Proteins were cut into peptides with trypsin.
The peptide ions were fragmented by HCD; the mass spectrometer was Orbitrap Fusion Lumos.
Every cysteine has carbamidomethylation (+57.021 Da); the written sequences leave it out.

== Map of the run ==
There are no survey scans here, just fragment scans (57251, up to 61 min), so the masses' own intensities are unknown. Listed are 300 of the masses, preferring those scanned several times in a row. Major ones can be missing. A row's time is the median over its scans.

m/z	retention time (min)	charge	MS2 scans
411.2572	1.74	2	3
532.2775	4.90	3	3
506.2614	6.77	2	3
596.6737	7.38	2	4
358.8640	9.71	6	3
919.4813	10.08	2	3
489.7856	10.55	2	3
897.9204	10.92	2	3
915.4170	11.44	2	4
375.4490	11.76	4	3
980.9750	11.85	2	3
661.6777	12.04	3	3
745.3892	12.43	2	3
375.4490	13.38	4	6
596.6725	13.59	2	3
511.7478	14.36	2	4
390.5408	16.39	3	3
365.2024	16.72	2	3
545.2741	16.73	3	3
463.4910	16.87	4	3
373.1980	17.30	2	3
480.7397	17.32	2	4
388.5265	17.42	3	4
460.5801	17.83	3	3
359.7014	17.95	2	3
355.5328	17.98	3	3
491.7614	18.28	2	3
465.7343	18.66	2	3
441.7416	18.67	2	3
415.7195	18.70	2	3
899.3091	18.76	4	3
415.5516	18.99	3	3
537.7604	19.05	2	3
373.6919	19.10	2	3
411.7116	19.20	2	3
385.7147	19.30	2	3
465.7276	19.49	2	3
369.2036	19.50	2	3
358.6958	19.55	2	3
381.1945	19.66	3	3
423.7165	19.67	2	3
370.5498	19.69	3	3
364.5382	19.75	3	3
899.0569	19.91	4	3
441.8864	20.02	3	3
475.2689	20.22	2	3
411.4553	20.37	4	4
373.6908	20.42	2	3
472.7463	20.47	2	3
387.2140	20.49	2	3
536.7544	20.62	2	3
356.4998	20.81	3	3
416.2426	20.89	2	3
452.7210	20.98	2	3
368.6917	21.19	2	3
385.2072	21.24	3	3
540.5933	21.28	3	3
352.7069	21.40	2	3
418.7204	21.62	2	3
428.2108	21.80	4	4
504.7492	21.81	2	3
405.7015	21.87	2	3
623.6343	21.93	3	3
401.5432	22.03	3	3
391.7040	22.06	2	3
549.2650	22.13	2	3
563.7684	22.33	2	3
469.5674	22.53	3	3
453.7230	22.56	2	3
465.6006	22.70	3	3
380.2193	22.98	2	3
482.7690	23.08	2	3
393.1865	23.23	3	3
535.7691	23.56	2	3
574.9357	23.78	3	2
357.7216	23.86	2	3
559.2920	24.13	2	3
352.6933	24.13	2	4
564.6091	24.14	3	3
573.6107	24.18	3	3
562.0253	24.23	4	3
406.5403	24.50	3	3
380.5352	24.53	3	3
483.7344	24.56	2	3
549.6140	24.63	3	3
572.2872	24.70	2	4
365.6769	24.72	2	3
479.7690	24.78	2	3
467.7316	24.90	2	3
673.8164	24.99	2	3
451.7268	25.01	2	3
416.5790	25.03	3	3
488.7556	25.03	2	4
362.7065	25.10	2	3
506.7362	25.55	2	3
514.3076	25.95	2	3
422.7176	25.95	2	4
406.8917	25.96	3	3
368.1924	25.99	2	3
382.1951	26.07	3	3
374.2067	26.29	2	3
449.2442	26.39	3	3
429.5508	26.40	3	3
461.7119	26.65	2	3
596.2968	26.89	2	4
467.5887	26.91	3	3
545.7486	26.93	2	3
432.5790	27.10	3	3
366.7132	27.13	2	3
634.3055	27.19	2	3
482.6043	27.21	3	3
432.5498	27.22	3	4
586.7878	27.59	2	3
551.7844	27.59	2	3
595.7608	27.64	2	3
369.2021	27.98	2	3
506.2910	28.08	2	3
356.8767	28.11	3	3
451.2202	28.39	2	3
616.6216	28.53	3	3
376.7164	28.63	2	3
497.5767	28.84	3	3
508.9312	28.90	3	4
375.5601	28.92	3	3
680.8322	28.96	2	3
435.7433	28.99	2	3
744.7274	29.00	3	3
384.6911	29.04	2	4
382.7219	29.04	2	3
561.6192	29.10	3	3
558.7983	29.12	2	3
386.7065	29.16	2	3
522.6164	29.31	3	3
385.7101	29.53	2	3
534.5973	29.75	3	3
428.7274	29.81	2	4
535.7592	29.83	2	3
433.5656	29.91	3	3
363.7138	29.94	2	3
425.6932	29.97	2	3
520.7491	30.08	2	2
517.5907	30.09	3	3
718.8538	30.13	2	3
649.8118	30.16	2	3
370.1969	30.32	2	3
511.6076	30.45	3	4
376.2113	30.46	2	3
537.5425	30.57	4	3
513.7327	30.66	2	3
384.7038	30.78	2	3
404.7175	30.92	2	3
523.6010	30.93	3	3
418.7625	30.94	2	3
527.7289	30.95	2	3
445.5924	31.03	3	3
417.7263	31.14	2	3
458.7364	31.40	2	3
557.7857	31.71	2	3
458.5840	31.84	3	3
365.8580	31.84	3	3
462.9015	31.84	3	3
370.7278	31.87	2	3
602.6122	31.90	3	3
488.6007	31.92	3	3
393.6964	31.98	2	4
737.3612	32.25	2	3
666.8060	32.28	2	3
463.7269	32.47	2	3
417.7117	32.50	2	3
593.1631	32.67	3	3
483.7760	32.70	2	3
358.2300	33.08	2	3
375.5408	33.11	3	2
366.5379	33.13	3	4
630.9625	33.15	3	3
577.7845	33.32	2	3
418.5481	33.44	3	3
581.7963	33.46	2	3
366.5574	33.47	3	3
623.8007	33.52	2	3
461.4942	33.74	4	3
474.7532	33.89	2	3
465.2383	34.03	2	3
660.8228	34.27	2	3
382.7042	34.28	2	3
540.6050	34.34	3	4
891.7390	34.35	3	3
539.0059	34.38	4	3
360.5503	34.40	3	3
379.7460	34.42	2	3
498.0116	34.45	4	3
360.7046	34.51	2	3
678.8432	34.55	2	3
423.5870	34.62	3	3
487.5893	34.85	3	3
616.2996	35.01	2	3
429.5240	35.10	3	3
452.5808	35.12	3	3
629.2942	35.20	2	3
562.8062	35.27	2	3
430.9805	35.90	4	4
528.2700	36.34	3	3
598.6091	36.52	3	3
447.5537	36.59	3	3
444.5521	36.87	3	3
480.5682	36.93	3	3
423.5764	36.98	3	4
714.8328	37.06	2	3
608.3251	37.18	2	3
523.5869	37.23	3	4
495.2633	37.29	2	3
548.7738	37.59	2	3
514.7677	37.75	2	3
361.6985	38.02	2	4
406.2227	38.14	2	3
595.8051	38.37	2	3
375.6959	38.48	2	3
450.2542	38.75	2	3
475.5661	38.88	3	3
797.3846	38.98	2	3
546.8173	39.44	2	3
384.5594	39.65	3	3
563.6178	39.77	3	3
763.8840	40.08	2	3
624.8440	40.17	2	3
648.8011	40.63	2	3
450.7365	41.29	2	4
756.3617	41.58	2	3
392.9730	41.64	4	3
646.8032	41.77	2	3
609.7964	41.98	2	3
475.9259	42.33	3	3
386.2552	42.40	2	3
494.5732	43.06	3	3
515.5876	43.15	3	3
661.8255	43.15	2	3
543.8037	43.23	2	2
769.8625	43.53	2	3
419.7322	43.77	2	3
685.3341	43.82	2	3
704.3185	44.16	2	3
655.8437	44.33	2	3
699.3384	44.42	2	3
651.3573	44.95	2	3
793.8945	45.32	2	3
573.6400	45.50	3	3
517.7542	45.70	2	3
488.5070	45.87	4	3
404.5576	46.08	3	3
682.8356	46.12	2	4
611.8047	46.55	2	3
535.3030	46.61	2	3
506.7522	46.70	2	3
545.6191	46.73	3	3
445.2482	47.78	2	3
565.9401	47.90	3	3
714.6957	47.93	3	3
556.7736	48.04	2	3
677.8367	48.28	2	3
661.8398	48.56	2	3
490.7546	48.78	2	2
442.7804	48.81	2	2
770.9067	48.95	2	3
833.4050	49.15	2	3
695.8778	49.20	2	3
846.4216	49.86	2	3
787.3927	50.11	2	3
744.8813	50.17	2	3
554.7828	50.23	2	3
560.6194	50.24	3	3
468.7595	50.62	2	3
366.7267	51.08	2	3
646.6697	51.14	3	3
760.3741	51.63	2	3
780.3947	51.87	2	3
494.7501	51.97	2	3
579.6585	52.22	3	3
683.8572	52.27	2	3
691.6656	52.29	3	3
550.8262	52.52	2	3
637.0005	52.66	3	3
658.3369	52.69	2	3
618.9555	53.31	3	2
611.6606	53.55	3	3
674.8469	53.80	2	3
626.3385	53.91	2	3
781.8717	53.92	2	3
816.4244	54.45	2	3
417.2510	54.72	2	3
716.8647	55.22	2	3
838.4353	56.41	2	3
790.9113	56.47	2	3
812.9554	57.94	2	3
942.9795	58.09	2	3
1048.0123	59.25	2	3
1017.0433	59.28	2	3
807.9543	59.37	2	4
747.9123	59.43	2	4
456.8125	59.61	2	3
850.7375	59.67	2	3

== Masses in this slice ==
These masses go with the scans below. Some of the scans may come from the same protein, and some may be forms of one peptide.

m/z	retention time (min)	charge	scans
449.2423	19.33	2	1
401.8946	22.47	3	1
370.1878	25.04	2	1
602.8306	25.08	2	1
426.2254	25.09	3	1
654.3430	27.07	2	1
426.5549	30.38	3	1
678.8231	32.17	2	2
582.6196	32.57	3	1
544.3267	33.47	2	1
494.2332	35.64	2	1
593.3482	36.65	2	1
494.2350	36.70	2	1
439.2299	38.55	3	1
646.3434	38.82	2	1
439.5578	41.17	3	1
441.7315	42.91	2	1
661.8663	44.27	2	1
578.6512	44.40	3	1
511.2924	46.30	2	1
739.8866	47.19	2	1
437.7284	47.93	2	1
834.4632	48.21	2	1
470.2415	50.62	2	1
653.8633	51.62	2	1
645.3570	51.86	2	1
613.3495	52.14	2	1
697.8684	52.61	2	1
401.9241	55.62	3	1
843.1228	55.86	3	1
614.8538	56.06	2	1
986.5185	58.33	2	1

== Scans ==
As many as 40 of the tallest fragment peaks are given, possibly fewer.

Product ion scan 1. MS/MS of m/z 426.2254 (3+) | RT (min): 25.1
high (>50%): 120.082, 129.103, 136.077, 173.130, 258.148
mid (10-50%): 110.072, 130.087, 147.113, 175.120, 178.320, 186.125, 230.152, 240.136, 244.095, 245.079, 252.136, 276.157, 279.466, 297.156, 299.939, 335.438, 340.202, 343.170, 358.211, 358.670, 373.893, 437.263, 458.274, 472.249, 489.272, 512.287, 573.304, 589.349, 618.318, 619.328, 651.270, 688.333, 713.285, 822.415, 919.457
Rank 1: TKQPGFENVEK (prob. 0.99)
Interpreted peaks: imm. F 120.082; y_1-H2O 129.103; y_1-NH3 130.087; y_1 147.113; b_2 230.152; internal-EN 244.095; y_2-H2O 258.148; y_2 276.157; b_3-H2O 340.202; b_3 358.211; b_4-H2O 437.263; y_4-NH3 472.249; y_4 489.272; b_5 512.287; y_5 618.318; y_7 822.415; y_8 919.457

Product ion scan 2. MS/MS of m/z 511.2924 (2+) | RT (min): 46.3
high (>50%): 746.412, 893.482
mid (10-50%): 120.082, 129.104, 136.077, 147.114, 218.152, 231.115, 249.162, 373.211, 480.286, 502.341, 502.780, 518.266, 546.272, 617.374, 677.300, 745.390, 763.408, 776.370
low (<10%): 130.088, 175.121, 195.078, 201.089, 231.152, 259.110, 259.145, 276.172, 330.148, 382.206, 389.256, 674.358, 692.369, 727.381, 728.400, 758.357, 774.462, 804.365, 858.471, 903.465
Rank 1: KFEDLITR (prob. 0.99)
Interpreted peaks: imm. F 120.082; y_1 175.121; b_2-NH3 259.145; b_2 276.172; y_3 389.256; y_4 502.341; precursor-NH3(2+) 502.780; y_5 617.374; b_6-H2O 728.400; b_6 746.412; y_7 893.482

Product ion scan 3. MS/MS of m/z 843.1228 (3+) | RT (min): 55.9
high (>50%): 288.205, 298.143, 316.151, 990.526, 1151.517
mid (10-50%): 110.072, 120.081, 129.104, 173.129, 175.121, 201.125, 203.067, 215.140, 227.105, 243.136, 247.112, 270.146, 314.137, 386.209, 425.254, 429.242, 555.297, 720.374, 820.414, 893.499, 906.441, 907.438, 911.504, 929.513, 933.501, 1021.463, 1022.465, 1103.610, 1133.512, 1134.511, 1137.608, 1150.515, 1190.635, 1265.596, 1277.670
Rank 1: VPHTIYLSPEISSIGLSEEEAKK (prob. 0.90)
Interpreted peaks: imm. H 110.072; y_1-H2O 129.104; internal-SPE 314.137; y_7 820.414; b_8-H2O 893.499; b_8 911.504; y_8 933.501; y_9 990.526; y_10 1103.610; b_10 1137.608; y_11 1190.635; y_12 1277.670

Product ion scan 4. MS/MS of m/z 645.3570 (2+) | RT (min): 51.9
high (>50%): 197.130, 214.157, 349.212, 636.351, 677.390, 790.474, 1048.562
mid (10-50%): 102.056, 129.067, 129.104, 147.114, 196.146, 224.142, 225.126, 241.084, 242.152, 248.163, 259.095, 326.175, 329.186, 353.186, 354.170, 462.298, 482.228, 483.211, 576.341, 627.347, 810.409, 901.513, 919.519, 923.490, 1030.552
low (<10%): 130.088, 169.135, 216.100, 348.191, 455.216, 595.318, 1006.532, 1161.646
Rank 1: QIEELTNITTK (prob. 0.99)
Interpreted peaks: imm. E 102.056; y_1-H2O 129.104; y_1-NH3 130.088; y_1 147.114; a_2 214.157; internal-TN 216.100; b_2-H2O 224.142; b_2-NH3 225.126; internal-EE-H2O 241.084; b_2 242.152; y_2 248.163; internal-EE 259.095; internal-LTN 329.186; y_3 349.212; b_3-H2O 353.186; b_3-NH3 354.170; y_4 462.298; b_4-H2O 482.228; b_4-NH3 483.211; y_5 576.341; b_5-H2O 595.318; precursor-H2O(2+) 636.351; y_6 677.390; y_7 790.474; b_7-H2O 810.409; y_8-H2O 901.513; y_8 919.519; b_8-H2O 923.490; y_9-H2O 1030.552; y_9 1048.562; y_10 1161.646

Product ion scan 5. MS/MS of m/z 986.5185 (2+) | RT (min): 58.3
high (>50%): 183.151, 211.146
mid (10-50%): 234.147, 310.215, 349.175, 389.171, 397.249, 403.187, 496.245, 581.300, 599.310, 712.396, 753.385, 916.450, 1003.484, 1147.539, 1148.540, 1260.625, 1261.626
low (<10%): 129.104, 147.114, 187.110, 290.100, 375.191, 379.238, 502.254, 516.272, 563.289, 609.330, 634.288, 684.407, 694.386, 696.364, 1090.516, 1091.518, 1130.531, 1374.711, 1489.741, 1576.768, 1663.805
Rank 1: PLVSSDIIGSSYGSIFDSK (prob. 0.90)
Interpreted peaks: y_1-H2O 129.104; y_1 147.114; a_2 183.151; internal-VS 187.110; b_2 211.146; y_2 234.147; internal-SSD 290.100; b_3 310.215; y_3 349.175; b_4-H2O 379.238; internal-VSSD 389.171; b_4 397.249; internal-SSDI 403.187; y_4 496.245; b_6-H2O 581.300; b_6 599.310; y_5 609.330; b_7-H2O 694.386; y_6 696.364; b_7 712.396; y_7 753.385; y_8 916.450; y_9 1003.484; y_10 1090.516; y_10 iso1 1091.518; y_11 1147.539; y_11 iso1 1148.540; y_12 1260.625; y_12 iso1 1261.626

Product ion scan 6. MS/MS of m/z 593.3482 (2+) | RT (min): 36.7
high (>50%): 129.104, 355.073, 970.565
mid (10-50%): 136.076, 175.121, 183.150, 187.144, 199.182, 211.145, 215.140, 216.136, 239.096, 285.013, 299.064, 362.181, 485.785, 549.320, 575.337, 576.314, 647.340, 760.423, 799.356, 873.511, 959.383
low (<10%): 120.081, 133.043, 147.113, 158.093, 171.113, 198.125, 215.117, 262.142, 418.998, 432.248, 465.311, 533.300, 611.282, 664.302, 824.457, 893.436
Rank 1: SKPILNTGLDK (prob. 0.99)
Interpreted peaks: y_1-H2O 129.104; y_1 147.113; b_2-H2O 198.125; b_2 216.136; y_2 262.142; y_4 432.248; y_9(2+) 485.785; y_5 533.300; y_6 647.340; y_7 760.423; y_8 873.511; y_9 970.565

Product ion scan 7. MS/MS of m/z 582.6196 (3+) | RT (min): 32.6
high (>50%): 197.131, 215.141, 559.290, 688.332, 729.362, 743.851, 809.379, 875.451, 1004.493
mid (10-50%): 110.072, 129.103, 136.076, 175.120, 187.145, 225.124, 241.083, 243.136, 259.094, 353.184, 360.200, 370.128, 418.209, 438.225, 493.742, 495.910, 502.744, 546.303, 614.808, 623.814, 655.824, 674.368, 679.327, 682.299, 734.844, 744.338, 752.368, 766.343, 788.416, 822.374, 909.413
Rank 1: ELQEELESNQKNER (prob. 0.99)
Interpreted peaks: y_1 175.120; a_2 215.141; b_2-H2O 225.124; internal-EE-H2O 241.083; b_2 243.136; internal-EE 259.094; b_3-H2O 353.184; y_3 418.209; y_7(2+) 438.225; y_8-H2O(2+) 493.742; y_8(2+) 502.744; y_4 546.303; y_9(2+) 559.290; y_10-H2O(2+) 614.808; y_10(2+) 623.814; b_11-H2O(2+) 655.824; y_5 674.368; y_11-H2O(2+) 679.327; y_11(2+) 688.332; y_12-NH3(2+) 743.851; y_12(2+) 752.368; y_6 788.416; y_7 875.451; y_8 1004.493

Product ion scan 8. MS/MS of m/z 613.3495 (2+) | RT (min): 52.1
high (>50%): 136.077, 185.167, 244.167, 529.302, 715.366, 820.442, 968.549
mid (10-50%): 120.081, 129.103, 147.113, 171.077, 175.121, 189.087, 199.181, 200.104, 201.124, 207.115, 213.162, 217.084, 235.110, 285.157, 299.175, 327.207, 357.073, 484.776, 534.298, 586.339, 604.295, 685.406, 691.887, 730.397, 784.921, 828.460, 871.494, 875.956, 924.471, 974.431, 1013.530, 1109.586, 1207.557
Rank 1: VINALGEPIDGK (prob. 0.99)
Interpreted peaks: y_1-H2O 129.103; y_1 147.113; a_2 185.167; b_2 213.162; internal-INA 299.175; b_3 327.207; y_5 529.302; y_7 715.366; y_8 828.460; y_10 1013.530; y_11-NH3 1109.586

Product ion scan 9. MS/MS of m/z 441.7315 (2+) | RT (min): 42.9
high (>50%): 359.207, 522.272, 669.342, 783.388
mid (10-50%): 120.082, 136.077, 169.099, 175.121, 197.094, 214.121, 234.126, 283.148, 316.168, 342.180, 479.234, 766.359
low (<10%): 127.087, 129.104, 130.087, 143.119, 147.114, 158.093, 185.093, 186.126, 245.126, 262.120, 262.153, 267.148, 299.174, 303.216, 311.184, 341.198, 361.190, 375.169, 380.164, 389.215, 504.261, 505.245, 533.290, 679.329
Rank 1: VNFYPSR (prob. 0.99)
Interpreted peaks: imm. F 120.082; imm. Y 136.077; y_1-NH3 158.093; y_1 175.121; internal-PS 185.093; a_2 186.126; b_2-NH3 197.094; b_2 214.121; internal-NF-CO 234.126; y_2-NH3 245.126; internal-NF 262.120; y_2 262.153; y_3-H2O 341.198; y_3-NH3 342.180; y_3 359.207; b_3 361.190; y_4-H2O 504.261; y_4-NH3 505.245; y_4 522.272; y_5 669.342; y_6-NH3 766.359; y_6 783.388

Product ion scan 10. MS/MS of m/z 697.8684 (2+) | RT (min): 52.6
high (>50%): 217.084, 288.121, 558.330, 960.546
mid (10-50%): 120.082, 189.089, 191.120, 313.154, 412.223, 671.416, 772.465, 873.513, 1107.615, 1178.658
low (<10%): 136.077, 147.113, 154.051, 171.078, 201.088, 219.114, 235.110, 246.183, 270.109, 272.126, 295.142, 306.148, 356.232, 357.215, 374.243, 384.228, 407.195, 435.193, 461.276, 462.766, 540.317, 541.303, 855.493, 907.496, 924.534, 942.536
Rank 1: SEAFSTTLPSQVK (prob. 0.99)
Interpreted peaks: imm. F 120.082; y_1 147.113; a_2 189.089; internal-AF-CO 191.120; internal-EA 201.088; b_2 217.084; internal-AF 219.114; internal-FS 235.110; y_2 246.183; b_3-H2O 270.109; b_3 288.121; internal-PSQ-H2O 295.142; internal-AFS 306.148; internal-PSQ 313.154; y_3-H2O 356.232; y_3-NH3 357.215; y_3 374.243; a_4 407.195; internal-PSQV 412.223; b_4 435.193; y_4 461.276; y_5-H2O 540.317; y_5-NH3 541.303; y_5 558.330; y_6 671.416; y_7 772.465; y_8 873.513; y_9-H2O 942.536; y_9 960.546; y_10 1107.615; y_11 1178.658

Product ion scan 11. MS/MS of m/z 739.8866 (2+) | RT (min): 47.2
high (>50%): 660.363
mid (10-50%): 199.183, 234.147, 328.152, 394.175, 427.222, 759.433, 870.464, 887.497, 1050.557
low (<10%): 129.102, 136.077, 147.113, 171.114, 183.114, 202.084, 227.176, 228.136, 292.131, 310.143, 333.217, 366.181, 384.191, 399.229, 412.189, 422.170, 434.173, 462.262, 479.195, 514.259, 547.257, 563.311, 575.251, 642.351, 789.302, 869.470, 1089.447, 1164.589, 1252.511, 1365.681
Rank 1: IGGSNYQVPTEVSK (prob. 0.99)
Interpreted peaks: y_1-H2O 129.102; imm. Y 136.077; y_1 147.113; b_2 171.114; internal-SN 202.084; b_3 228.136; y_2 234.147; internal-YQ 292.131; internal-PTE-H2O 310.143; internal-PTE 328.152; y_3 333.217; b_5-NH3 412.189; internal-GSNY 422.170; internal-VPTE 427.222; y_4 462.262; internal-PTEVS 514.259; y_5 563.311; b_6-NH3 575.251; y_6-H2O 642.351; y_6 660.363; y_7 759.433; y_8-NH3 870.464; y_8 887.497; y_9 1050.557; y_10 1164.589; y_13 1365.681

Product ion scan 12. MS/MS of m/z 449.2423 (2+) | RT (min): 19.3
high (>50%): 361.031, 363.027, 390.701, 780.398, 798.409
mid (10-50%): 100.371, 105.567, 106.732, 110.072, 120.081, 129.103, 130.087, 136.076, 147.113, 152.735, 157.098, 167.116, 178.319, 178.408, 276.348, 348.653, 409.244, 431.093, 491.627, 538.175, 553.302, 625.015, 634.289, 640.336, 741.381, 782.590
Rank 1: VGTSGSYVK (prob. 0.99)
Interpreted peaks: a_2 129.103; y_1-NH3 130.087; imm. Y 136.076; y_1 147.113; b_2 157.098; y_8-H2O(2+) 390.701; y_3 409.244; y_5 553.302; b_7-H2O 634.289; y_6 640.336; y_7 741.381; y_8-H2O 780.398; y_8 798.409

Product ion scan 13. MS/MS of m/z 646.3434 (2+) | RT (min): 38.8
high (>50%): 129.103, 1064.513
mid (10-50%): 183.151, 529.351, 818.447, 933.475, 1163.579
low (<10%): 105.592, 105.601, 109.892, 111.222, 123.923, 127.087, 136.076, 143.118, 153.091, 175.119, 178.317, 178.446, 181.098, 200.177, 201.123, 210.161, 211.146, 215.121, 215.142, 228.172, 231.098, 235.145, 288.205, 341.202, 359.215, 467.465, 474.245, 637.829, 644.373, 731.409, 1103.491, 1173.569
Rank 1: KVMDSSDQLIR (prob. 0.99)
Interpreted peaks: y_1 175.119; a_2 200.177; b_2-H2O 210.161; b_2-NH3 211.146; b_2 228.172; y_2 288.205; b_3-H2O 341.202; b_3 359.215; b_4 474.245; y_4 529.351; precursor-NH3(2+) 637.829; y_5 644.373; y_6 731.409; y_7 818.447; y_8 933.475; y_9 1064.513; y_10 1163.579

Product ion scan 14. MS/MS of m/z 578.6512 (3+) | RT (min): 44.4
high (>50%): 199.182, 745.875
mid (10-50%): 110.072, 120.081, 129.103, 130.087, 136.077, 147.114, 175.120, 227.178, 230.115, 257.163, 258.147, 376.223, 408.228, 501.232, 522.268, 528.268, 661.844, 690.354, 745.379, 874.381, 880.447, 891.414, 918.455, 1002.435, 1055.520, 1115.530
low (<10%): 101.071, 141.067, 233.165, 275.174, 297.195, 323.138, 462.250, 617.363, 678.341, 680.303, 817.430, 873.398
Rank 1: LIQGPGIHGEDQITQK (prob. 0.99)
Interpreted peaks: imm. Q 101.071; imm. H 110.072; y_1-H2O 129.103; y_1-NH3 130.087; y_1 147.114; a_2 199.182; b_2 227.178; internal-TQ 230.115; y_2-H2O 257.163; y_2-NH3 258.147; y_2 275.174; y_3 376.223; internal-PGIHG 462.250; y_9(2+) 528.268; y_5 617.363; y_12(2+) 661.844; y_13(2+) 690.354; y_14-H2O(2+) 745.379; y_14-NH3(2+) 745.875; y_8 918.455; y_9 1055.520

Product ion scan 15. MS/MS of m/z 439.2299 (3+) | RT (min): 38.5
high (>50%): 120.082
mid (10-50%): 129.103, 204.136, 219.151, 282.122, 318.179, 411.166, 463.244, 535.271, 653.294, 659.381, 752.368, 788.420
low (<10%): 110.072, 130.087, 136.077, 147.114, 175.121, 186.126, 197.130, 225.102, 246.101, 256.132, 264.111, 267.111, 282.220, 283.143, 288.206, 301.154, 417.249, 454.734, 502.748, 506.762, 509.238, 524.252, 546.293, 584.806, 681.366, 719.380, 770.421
Rank 1: FVGSHELEVNGK (prob. 0.99)
Interpreted peaks: imm. H 110.072; imm. F 120.082; y_1-H2O 129.103; y_1-NH3 130.087; y_1 147.114; y_2-H2O 186.126; y_2 204.136; a_2 219.151; internal-SH 225.102; internal-GSH-H2O 264.111; internal-HE 267.111; internal-GSH 282.122; y_3-NH3 301.154; y_3 318.179; internal-GSHE 411.166; y_4 417.249; y_8-NH3(2+) 454.734; y_8(2+) 463.244; y_9(2+) 506.762; internal-HELE 509.238; y_10(2+) 535.271; y_5 546.293; y_11(2+) 584.806; y_6 659.381; y_7 788.420

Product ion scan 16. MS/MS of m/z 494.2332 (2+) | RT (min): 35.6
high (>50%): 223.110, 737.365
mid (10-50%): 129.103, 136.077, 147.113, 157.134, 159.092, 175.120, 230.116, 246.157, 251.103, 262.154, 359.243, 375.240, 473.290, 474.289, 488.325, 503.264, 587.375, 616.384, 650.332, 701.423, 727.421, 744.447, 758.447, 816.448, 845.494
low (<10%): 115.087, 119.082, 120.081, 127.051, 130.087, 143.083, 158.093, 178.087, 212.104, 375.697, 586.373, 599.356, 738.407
Rank 1: SYSFQQ[Deamidated]AR (prob. 0.50); or SYSFQ[Deamidated]QAR (prob. 0.45)
Same sequence; the site is what is uncertain.
Interpreted peaks (top candidate): imm. F 120.081; imm. Y 136.077; y_1-NH3 158.093; y_1 175.120; a_2 223.110; y_2 246.157; b_2 251.103; y_4 503.264; y_5 650.332; y_6 737.365

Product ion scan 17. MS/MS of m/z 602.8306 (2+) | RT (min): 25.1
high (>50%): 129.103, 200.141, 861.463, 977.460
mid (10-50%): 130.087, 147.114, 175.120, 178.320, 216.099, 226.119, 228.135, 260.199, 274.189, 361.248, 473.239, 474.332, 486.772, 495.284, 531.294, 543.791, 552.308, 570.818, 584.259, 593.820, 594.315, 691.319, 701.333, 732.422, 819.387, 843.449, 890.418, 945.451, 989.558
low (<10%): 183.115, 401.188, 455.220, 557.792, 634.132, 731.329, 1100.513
Rank 1: TNKEQ[Deamidated]EITIK (prob. 0.98)
Interpreted peaks: y_1-H2O 129.103; y_1-NH3 130.087; y_1 147.114; b_2 216.099; y_2 260.199; y_3 361.248; b_4 473.239; y_4 474.332; y_8-NH3(2+) 486.772; y_8(2+) 495.284; y_9-NH3(2+) 543.791; y_9(2+) 552.308; precursor-H2O(2+) 593.820; precursor-NH3(2+) 594.315; b_6 731.329; y_6 732.422; y_7-H2O 843.449; y_7 861.463; b_8 945.451; y_8 989.558

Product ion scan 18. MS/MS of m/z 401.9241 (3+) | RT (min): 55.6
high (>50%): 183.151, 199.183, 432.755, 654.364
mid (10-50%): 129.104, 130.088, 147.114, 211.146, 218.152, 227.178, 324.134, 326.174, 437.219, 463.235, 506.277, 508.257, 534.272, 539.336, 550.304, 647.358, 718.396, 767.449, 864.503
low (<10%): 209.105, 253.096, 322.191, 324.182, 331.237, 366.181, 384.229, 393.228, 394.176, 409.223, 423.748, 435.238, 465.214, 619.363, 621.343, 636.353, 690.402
Rank 1: IILPIDHALAK (prob. 0.99)
Interpreted peaks: y_1-H2O 129.104; y_1-NH3 130.088; y_1 147.114; internal-LP-CO 183.151; a_2 199.183; internal-HA 209.105; internal-LP 211.146; y_2 218.152; b_2 227.178; internal-DH 253.096; internal-HAL 322.191; internal-DHA 324.134; internal-PID 326.174; y_3 331.237; internal-IDH 366.181; y_7(2+) 384.229; internal-HALA 393.228; y_8-H2O(2+) 423.748; y_8(2+) 432.755; internal-IDHA 437.219; internal-PIDH 463.235; internal-PIDHA 534.272; y_5 539.336; y_6-H2O 636.353; internal-PIDHAL 647.358; y_6 654.364; y_7 767.449; y_8 864.503

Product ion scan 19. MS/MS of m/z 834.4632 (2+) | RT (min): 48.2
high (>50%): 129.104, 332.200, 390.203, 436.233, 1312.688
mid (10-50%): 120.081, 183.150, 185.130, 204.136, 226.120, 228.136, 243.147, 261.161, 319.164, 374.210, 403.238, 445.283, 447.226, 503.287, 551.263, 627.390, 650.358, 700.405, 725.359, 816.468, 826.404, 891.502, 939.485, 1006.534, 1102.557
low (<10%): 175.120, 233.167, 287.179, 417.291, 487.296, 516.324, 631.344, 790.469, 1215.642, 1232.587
Rank 1: INKPIYLTYQAESK (prob. 0.90)
Interpreted peaks: y_1-H2O 129.104; b_2 228.136; y_6 725.359; y_7 826.404; y_8 939.485; y_9 1102.557; y_10 1215.642; y_11 1312.688

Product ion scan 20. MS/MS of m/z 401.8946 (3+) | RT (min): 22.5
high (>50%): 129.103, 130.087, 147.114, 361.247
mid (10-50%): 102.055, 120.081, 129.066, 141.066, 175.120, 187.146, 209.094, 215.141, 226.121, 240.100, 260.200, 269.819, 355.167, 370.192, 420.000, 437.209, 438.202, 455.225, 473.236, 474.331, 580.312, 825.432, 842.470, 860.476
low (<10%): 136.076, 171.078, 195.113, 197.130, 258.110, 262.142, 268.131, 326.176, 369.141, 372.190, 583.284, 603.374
Compared with scan 17, this peptide measures about 0.98 Da lighter. Shared peaks include scan 17's b_4, y_1, y_2, y_3 and y_4. Moved by the same mass: scan 17's y_7 to 860.476.
Rank 1: TNKEQEITIK (prob. 0.99)
Interpreted peaks: imm. E 102.055; y_1-H2O 129.103; y_1-NH3 130.087; y_1 147.114; internal-IT-CO 187.146; internal-IT-H2O 197.130; internal-IT 215.141; internal-EQ-H2O 240.100; internal-EQ 258.110; y_2 260.200; y_3 361.247; internal-NKE 372.190; b_4-H2O 455.225; b_4 473.236; y_4 474.331; b_5-H2O 583.284; y_5 603.374; y_7-H2O 842.470; y_7 860.476

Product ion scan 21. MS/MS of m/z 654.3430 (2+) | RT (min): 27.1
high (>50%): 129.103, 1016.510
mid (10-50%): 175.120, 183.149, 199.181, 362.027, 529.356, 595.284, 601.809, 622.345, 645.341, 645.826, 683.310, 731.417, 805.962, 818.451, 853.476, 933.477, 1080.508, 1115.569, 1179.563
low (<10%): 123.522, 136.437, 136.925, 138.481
Compared with scan 13, the neutral mass is about 16.00 Da heavier. The peaks in common include that scan's y_1, y_4, y_6, y_7 and y_8. Moved by the same mass: scan 13's y_9 to 1080.508, y_10 to 1179.563.
Rank 1: KVM[Oxidation]DSSDQLIR (prob. 0.99)
Interpreted peaks: y_1 175.120; y_4 529.356; precursor-CH4SO(2+) 622.345; precursor-H2O(2+) 645.341; precursor-NH3(2+) 645.826; y_6 731.417; y_7 818.451; y_8 933.477; y_9-CH4SO 1016.510; y_9 1080.508; b_10-H2O 1115.569; y_10 1179.563

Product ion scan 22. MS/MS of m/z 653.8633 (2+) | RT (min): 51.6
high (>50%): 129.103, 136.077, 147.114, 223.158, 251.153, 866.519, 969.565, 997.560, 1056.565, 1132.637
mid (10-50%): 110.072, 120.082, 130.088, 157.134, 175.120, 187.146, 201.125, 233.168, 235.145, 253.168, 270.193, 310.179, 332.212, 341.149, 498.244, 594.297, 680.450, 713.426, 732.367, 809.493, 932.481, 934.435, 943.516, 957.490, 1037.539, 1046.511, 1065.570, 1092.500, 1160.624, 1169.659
Rank 1: IRPSLIEGMYK (prob. 0.90)
Interpreted peaks: y_1-H2O 129.103; y_1-NH3 130.088; imm. Y 136.077; y_1 147.114; b_2-NH3 253.168; b_2 270.193; y_2 310.179; b_6-NH3(2+) 332.212; y_4 498.244; b_6 680.450; b_7 809.493; b_8 866.519; a_9 969.565; b_9 997.560; y_9 1037.539; b_10 1160.624

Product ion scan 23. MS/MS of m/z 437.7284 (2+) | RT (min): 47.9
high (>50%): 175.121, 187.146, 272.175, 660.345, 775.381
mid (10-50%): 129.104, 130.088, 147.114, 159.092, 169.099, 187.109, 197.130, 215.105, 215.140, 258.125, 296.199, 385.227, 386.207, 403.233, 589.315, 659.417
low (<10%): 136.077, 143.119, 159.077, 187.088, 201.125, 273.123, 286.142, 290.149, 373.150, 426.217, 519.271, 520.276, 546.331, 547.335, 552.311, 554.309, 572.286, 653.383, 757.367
Rank 1: VN[Deamidated]AWLDR (prob. 0.99)
Interpreted peaks: imm. W 159.092; y_1 175.121; a_2 187.109; b_2 215.105; internal-AW 258.125; y_2-NH3 273.123; b_3 286.142; y_2 290.149; y_3-H2O 385.227; y_3-NH3 386.207; y_3 403.233; y_4-NH3 572.286; y_4 589.315; y_6-H2O 757.367; y_6 775.381

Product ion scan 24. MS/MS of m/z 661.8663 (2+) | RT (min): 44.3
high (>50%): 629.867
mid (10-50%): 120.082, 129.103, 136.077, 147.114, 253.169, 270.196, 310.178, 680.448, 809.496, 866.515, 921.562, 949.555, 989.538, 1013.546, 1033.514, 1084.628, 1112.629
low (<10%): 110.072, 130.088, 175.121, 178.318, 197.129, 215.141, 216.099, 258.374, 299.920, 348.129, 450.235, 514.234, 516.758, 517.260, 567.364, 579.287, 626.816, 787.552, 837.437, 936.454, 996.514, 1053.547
Relative to scan 22, the neutral mass is about 16.01 Da heavier. Recurring here: that scan's b_2, b_6, b_7, b_8, y_1 and y_2. Moved by the same mass: scan 22's b_9 to 1013.546, y_9 to 1053.547.
Rank 1: IRPSLIEGM[Oxidation]YK (prob. 0.99)
Interpreted peaks: y_1-H2O 129.103; y_1-NH3 130.088; imm. Y 136.077; y_1 147.114; b_2-NH3 253.169; b_2 270.196; y_2 310.178; y_4-CH4SO 450.235; y_4 514.234; b_5 567.364; precursor-CH4SO(2+) 629.867; b_6 680.448; b_7 809.496; b_8 866.515; b_9-CH4SO 949.555; y_9-CH4SO 989.538; b_9-NH3 996.514; b_9 1013.546; y_9 1053.547

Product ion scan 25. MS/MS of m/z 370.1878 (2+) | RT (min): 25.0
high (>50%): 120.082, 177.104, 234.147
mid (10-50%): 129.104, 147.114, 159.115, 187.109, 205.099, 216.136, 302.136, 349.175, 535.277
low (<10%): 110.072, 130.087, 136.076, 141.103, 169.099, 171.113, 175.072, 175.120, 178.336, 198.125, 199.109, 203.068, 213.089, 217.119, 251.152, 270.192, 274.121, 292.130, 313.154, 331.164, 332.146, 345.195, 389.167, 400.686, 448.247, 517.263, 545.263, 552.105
Rank 1: GFSVDSK (prob. 0.99)
Interpreted peaks: imm. F 120.082; y_1-H2O 129.104; y_1-NH3 130.087; y_1 147.114; internal-SV-CO 159.115; internal-SV-H2O 169.099; internal-DS-CO 175.072; a_2 177.104; internal-SV 187.109; internal-DS 203.068; b_2 205.099; y_2-H2O 216.136; y_2-NH3 217.119; y_2 234.147; b_3-H2O 274.121; b_3 292.130; internal-SVD 302.136; y_3-H2O 331.164; y_3-NH3 332.146; y_3 349.175; internal-SVDS 389.167; y_4 448.247; y_5-H2O 517.263; y_5 535.277

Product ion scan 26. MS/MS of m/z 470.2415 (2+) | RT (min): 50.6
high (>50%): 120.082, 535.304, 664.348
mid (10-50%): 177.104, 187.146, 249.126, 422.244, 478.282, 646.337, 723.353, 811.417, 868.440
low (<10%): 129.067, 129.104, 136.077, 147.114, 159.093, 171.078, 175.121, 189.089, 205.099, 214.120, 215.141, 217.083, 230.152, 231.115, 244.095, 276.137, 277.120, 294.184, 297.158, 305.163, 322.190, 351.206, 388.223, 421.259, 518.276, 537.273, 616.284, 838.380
Rank 1: AGFEGGVFR (prob. 0.99)
Interpreted peaks: imm. F 120.082; b_2 129.067; y_1 175.121; internal-GF-CO 177.104; internal-GF 205.099; internal-GGV 214.120; internal-EGG 244.095; internal-FE-CO 249.126; b_3 276.137; internal-FE 277.120; y_2-NH3 305.163; y_2 322.190; y_3 421.259; y_4 478.282; y_5-NH3 518.276; y_5 535.304; y_6-H2O 646.337; y_6 664.348; y_7 811.417; y_8 868.440

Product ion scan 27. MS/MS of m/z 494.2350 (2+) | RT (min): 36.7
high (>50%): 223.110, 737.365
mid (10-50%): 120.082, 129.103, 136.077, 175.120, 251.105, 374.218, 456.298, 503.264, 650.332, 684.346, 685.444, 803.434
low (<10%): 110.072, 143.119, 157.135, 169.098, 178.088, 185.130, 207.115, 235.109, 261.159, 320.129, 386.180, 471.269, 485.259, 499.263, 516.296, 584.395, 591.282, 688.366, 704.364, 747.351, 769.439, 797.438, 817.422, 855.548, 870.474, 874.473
Rank 1: SYSFQ[Deamidated]QAR (prob. 0.95)
Interpreted peaks: imm. F 120.082; imm. Y 136.077; y_1 175.120; internal-SF-CO 207.115; a_2 223.110; internal-SF 235.109; b_2 251.105; b_3-H2O 320.129; y_3 374.218; y_4 503.264; y_5 650.332; y_6 737.365

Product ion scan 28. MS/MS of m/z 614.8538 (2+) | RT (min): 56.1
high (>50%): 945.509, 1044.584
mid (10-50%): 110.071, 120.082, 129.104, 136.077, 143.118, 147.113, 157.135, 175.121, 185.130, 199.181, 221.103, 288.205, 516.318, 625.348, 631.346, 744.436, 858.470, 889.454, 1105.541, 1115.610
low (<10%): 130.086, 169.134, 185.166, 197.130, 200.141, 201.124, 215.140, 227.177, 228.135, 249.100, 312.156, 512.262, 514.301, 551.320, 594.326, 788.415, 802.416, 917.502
Rank 1: IAVSNIDEVIR (prob. 0.99)
Interpreted peaks: a_2 157.135; y_1 175.121; b_2 185.130; internal-NI-CO 200.141; internal-NI 228.135; y_2 288.205; y_4 516.318; y_5 631.346; y_6 744.436; y_7 858.470; y_8 945.509; y_9 1044.584; y_10 1115.610

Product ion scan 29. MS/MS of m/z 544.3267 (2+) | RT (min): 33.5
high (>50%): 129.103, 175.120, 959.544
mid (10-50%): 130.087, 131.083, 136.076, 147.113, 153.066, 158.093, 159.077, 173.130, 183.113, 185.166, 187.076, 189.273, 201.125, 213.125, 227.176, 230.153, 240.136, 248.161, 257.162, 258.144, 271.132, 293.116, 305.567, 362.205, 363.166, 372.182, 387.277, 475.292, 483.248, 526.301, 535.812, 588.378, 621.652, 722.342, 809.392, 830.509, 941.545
Rank 1: KEEILLNTK (prob. 0.99)
Interpreted peaks: y_1-H2O 129.103; y_1-NH3 130.087; y_1 147.113; internal-IL 227.176; a_2 230.153; b_2-H2O 240.136; y_2 248.161; b_2 258.144; y_3 362.205; y_4 475.292; b_4-NH3 483.248; precursor-NH3(2+) 535.812; y_5 588.378; y_7 830.509; b_8 941.545; y_8 959.544

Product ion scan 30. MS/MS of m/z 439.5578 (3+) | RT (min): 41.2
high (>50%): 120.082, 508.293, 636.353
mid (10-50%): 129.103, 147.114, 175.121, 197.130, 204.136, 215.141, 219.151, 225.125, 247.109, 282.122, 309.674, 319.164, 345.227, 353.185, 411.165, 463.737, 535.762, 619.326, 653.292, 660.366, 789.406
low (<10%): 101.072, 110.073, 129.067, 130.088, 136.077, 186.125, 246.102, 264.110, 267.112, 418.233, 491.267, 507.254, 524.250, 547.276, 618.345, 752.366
Compared with scan 15, the neutral mass is about 0.98 Da heavier. Shared peaks include scan 15's y_1 and y_2. Shifted by that mass: that scan's y_3 to 319.164, y_4 to 418.233, y_5 to 547.276, y_6 to 660.366, y_7 to 789.406.
Rank 1: FVGSHELEVN[Deamidated]GK (prob. 0.99)
Interpreted peaks: imm. H 110.073; imm. F 120.082; y_1-H2O 129.103; y_1-NH3 130.088; y_1 147.114; y_2-H2O 186.125; y_2 204.136; a_2 219.151; internal-GSH-H2O 264.110; internal-GSH 282.122; y_3 319.164; internal-GSHE 411.165; y_4 418.233; y_8(2+) 463.737; y_9(2+) 507.254; y_10(2+) 535.762; y_5 547.276; y_6 660.366; y_7 789.406

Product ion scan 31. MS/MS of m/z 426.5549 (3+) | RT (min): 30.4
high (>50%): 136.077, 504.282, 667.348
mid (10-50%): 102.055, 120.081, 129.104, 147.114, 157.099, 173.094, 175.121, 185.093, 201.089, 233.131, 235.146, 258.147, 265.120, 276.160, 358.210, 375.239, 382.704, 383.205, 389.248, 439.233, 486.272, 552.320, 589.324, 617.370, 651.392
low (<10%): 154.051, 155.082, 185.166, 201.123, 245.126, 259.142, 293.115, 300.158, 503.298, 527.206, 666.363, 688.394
Rank 1: TKQPGFEN[Deamidated]VEK (prob. 0.30)
Interpreted peaks: imm. E 102.055; imm. F 120.081; y_1-H2O 129.104; y_1 147.114; y_2-H2O 258.147; y_2 276.160; b_3 358.210

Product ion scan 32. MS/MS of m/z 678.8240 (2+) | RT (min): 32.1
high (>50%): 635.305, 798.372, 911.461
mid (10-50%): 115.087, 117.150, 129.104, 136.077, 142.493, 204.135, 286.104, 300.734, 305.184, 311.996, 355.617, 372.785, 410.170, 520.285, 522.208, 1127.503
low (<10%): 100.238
Rank 1: AASSELYDQSTGK (prob. 0.99)
Interpreted peaks: a_2 115.087; y_1-H2O 129.104; imm. Y 136.077; y_2 204.135; y_3 305.184; y_5 520.285; y_6 635.305; y_7 798.372; y_8 911.461; y_10 1127.503

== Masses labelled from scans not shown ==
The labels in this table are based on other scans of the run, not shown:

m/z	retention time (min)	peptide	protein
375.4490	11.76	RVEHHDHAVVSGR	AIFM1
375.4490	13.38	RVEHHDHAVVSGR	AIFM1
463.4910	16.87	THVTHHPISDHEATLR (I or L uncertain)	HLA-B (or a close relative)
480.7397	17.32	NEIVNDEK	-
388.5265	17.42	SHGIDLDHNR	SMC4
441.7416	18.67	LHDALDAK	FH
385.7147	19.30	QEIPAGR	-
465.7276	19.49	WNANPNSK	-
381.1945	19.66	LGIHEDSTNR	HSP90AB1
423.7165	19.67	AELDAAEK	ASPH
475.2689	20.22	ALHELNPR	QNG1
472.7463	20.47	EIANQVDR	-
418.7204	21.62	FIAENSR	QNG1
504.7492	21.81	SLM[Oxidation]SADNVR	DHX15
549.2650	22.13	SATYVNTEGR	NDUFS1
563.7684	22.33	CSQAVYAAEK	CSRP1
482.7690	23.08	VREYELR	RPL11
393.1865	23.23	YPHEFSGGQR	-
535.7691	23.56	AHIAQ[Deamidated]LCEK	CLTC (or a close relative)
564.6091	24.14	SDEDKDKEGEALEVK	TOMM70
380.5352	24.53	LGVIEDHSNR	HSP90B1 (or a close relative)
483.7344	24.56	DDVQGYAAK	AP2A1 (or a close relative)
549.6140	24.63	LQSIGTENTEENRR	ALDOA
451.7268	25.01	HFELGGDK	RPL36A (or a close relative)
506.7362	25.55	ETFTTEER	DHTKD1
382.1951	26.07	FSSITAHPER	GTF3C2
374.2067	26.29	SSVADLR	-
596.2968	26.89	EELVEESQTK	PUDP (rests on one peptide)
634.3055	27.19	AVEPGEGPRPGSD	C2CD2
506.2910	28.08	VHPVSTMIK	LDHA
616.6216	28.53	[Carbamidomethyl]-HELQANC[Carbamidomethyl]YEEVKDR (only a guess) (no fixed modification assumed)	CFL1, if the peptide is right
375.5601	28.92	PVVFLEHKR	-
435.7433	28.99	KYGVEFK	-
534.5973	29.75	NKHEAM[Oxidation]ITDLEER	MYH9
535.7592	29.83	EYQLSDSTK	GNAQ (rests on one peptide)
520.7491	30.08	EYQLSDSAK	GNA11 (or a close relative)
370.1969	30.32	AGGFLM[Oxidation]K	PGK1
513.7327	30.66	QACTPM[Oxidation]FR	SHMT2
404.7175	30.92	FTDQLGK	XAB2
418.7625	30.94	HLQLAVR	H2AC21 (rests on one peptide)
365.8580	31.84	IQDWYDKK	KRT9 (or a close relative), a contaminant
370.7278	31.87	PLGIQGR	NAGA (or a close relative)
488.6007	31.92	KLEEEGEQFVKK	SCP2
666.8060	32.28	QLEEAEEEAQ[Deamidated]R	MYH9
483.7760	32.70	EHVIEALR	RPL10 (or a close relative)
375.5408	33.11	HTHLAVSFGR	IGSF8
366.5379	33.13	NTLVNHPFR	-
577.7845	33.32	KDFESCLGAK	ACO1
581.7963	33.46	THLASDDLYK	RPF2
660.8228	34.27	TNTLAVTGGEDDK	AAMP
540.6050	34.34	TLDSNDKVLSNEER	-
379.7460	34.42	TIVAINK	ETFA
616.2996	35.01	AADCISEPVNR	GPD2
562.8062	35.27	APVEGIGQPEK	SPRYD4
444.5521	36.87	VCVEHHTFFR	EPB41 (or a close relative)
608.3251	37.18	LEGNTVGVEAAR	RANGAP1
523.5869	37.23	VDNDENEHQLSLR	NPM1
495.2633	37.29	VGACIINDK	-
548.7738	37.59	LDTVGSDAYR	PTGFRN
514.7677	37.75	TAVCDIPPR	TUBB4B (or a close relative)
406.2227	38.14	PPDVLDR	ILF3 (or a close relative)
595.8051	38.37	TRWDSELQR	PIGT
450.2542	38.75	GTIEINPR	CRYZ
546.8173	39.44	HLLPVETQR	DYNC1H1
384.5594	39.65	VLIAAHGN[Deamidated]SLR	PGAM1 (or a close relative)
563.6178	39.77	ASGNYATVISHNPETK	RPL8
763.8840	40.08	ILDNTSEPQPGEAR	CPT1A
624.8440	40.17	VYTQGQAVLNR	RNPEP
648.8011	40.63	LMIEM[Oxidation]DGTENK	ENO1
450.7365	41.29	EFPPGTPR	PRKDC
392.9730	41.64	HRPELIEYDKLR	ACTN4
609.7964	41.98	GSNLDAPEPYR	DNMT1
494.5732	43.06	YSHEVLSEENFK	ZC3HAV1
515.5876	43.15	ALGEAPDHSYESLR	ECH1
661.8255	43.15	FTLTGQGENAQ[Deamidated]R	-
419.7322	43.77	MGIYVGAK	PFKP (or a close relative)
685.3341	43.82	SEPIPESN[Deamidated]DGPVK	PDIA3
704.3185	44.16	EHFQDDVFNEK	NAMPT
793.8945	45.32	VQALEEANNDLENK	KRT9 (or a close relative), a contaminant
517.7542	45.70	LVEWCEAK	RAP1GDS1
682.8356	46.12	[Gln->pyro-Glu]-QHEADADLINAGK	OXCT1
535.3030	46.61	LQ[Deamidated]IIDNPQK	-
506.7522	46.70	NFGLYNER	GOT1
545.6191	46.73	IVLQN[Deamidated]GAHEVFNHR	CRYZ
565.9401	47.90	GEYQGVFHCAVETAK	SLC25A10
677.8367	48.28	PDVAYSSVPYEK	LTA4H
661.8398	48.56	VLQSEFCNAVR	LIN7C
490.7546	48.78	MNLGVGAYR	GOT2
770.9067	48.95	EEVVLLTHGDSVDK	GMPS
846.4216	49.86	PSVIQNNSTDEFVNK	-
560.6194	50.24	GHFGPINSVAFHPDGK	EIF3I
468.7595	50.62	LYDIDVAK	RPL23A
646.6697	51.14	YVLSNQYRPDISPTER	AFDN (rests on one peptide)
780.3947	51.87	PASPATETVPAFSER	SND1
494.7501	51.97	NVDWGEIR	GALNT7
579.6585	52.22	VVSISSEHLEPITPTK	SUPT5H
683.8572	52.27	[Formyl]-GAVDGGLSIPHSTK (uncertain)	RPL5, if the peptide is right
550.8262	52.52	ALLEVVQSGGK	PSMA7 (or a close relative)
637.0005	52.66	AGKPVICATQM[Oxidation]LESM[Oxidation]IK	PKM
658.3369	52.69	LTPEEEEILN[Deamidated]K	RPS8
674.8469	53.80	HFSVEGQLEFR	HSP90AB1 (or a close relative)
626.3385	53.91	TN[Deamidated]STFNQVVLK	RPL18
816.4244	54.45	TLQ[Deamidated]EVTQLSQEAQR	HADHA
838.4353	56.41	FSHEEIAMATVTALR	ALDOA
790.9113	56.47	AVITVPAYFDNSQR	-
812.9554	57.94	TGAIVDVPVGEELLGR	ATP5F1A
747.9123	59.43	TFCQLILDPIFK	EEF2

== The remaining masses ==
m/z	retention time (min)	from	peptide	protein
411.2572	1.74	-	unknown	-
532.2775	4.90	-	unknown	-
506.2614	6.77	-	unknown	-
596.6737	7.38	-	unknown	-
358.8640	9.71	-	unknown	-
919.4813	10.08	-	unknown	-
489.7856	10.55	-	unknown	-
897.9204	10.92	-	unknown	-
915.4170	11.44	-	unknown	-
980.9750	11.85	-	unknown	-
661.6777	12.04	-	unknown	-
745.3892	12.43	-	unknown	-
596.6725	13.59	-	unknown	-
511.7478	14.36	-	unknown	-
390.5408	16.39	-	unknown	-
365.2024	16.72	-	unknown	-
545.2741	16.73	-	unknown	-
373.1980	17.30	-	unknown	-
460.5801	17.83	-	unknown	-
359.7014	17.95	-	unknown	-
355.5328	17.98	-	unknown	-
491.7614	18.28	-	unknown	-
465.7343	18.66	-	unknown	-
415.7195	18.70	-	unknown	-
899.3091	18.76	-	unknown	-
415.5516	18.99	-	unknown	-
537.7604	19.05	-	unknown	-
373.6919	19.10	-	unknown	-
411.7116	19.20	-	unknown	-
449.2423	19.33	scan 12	VGTSGSYVK	-
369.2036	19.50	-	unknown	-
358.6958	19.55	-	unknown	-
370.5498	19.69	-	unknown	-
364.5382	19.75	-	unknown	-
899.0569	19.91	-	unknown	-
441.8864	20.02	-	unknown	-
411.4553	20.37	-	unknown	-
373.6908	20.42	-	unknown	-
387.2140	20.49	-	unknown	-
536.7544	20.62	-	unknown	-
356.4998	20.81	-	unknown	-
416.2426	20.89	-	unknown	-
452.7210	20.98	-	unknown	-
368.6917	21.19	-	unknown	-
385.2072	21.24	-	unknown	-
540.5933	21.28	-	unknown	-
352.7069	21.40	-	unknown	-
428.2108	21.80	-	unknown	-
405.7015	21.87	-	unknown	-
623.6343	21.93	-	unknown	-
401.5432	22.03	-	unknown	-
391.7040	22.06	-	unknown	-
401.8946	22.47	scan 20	TNKEQEITIK	-
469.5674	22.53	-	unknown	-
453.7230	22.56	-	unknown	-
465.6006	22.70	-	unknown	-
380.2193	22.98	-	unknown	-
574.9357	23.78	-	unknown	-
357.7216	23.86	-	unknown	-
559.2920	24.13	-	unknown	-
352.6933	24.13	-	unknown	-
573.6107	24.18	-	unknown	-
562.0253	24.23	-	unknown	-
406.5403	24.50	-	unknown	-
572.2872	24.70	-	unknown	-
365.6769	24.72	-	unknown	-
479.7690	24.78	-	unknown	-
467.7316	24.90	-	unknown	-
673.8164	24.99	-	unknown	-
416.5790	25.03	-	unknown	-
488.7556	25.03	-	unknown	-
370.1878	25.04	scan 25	GFSVDSK	-
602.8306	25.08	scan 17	TNKEQ[Deamidated]EITIK	-
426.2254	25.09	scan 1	TKQPGFENVEK	-
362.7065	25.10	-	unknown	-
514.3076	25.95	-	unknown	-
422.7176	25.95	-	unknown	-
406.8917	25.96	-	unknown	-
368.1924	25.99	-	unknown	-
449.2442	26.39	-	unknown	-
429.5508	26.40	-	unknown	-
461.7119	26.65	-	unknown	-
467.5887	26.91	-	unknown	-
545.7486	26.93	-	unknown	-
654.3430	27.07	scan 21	KVM[Oxidation]DSSDQLIR	-
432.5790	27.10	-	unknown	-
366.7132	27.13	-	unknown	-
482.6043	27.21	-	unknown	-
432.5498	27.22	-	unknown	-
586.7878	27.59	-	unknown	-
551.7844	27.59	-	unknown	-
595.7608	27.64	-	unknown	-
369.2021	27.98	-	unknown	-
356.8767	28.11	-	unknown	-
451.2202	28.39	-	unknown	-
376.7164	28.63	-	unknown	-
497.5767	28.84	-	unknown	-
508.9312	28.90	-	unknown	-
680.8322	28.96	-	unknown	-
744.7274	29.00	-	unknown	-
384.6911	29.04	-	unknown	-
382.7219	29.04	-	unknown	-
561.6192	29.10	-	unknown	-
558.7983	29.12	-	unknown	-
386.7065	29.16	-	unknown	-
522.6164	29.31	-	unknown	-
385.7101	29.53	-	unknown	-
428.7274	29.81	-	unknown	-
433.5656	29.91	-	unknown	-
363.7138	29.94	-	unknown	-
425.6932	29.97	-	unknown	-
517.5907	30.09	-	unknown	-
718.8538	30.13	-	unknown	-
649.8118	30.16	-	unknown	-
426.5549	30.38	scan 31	TKQPGFEN[Deamidated]VEK (only a guess)	-
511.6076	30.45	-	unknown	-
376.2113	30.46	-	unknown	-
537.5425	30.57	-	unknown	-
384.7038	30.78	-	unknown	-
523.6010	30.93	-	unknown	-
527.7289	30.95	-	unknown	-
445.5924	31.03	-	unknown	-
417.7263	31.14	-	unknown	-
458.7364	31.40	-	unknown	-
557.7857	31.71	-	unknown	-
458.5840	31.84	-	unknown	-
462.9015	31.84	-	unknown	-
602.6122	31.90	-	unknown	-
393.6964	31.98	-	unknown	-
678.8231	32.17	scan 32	AASSELYDQSTGK	-
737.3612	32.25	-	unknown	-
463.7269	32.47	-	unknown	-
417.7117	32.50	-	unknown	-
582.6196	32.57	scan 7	ELQEELESNQKNER	-
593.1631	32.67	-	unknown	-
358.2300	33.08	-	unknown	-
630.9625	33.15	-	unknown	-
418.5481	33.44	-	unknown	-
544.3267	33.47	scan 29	KEEILLNTK	-
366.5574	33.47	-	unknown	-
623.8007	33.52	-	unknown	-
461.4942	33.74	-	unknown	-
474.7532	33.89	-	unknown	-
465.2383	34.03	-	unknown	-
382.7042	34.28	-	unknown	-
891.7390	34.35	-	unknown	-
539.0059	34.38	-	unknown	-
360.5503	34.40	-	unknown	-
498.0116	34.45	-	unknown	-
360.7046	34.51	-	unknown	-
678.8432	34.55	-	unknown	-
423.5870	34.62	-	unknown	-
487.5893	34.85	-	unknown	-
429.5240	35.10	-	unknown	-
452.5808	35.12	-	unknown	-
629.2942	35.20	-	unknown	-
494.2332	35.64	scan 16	SYSFQQ[Deamidated]AR (site uncertain)	-
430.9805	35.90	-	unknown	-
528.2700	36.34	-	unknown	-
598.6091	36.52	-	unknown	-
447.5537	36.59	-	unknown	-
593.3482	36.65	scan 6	SKPILNTGLDK	-
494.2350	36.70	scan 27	SYSFQ[Deamidated]QAR	-
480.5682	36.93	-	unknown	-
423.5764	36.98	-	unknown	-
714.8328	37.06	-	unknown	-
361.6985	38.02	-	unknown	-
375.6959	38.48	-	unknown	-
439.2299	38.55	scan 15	FVGSHELEVNGK	-
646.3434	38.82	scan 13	KVMDSSDQLIR	-
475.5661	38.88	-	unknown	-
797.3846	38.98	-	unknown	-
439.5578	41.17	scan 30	FVGSHELEVN[Deamidated]GK	-
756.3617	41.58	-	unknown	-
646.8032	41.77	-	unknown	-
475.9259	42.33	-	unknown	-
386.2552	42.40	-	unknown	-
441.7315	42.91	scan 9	VNFYPSR	-
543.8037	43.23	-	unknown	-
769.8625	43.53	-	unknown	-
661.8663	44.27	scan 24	IRPSLIEGM[Oxidation]YK	-
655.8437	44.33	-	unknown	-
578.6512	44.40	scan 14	LIQGPGIHGEDQITQK	-
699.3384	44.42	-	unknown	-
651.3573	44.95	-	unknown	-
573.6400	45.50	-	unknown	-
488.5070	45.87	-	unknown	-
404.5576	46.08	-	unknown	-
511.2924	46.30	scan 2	KFEDLITR	-
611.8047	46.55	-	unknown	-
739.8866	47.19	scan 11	IGGSNYQVPTEVSK	-
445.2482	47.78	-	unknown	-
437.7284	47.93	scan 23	VN[Deamidated]AWLDR	-
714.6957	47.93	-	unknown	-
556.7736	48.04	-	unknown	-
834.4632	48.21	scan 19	INKPIYLTYQAESK	-
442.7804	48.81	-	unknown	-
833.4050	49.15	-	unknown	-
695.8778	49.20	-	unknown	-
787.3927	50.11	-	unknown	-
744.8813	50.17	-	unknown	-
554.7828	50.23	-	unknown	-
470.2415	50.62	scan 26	AGFEGGVFR	-
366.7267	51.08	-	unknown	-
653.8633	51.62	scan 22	IRPSLIEGMYK	-
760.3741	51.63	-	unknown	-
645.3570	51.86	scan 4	QIEELTNITTK	-
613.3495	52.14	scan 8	VINALGEPIDGK	-
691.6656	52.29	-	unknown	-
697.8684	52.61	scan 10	SEAFSTTLPSQVK	-
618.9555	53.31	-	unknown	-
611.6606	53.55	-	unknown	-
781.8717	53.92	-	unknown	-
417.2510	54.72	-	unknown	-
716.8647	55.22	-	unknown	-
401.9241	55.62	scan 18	IILPIDHALAK	-
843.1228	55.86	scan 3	VPHTIYLSPEISSIGLSEEEAKK	-
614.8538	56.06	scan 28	IAVSNIDEVIR	-
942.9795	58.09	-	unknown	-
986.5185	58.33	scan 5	PLVSSDIIGSSYGSIFDSK	-
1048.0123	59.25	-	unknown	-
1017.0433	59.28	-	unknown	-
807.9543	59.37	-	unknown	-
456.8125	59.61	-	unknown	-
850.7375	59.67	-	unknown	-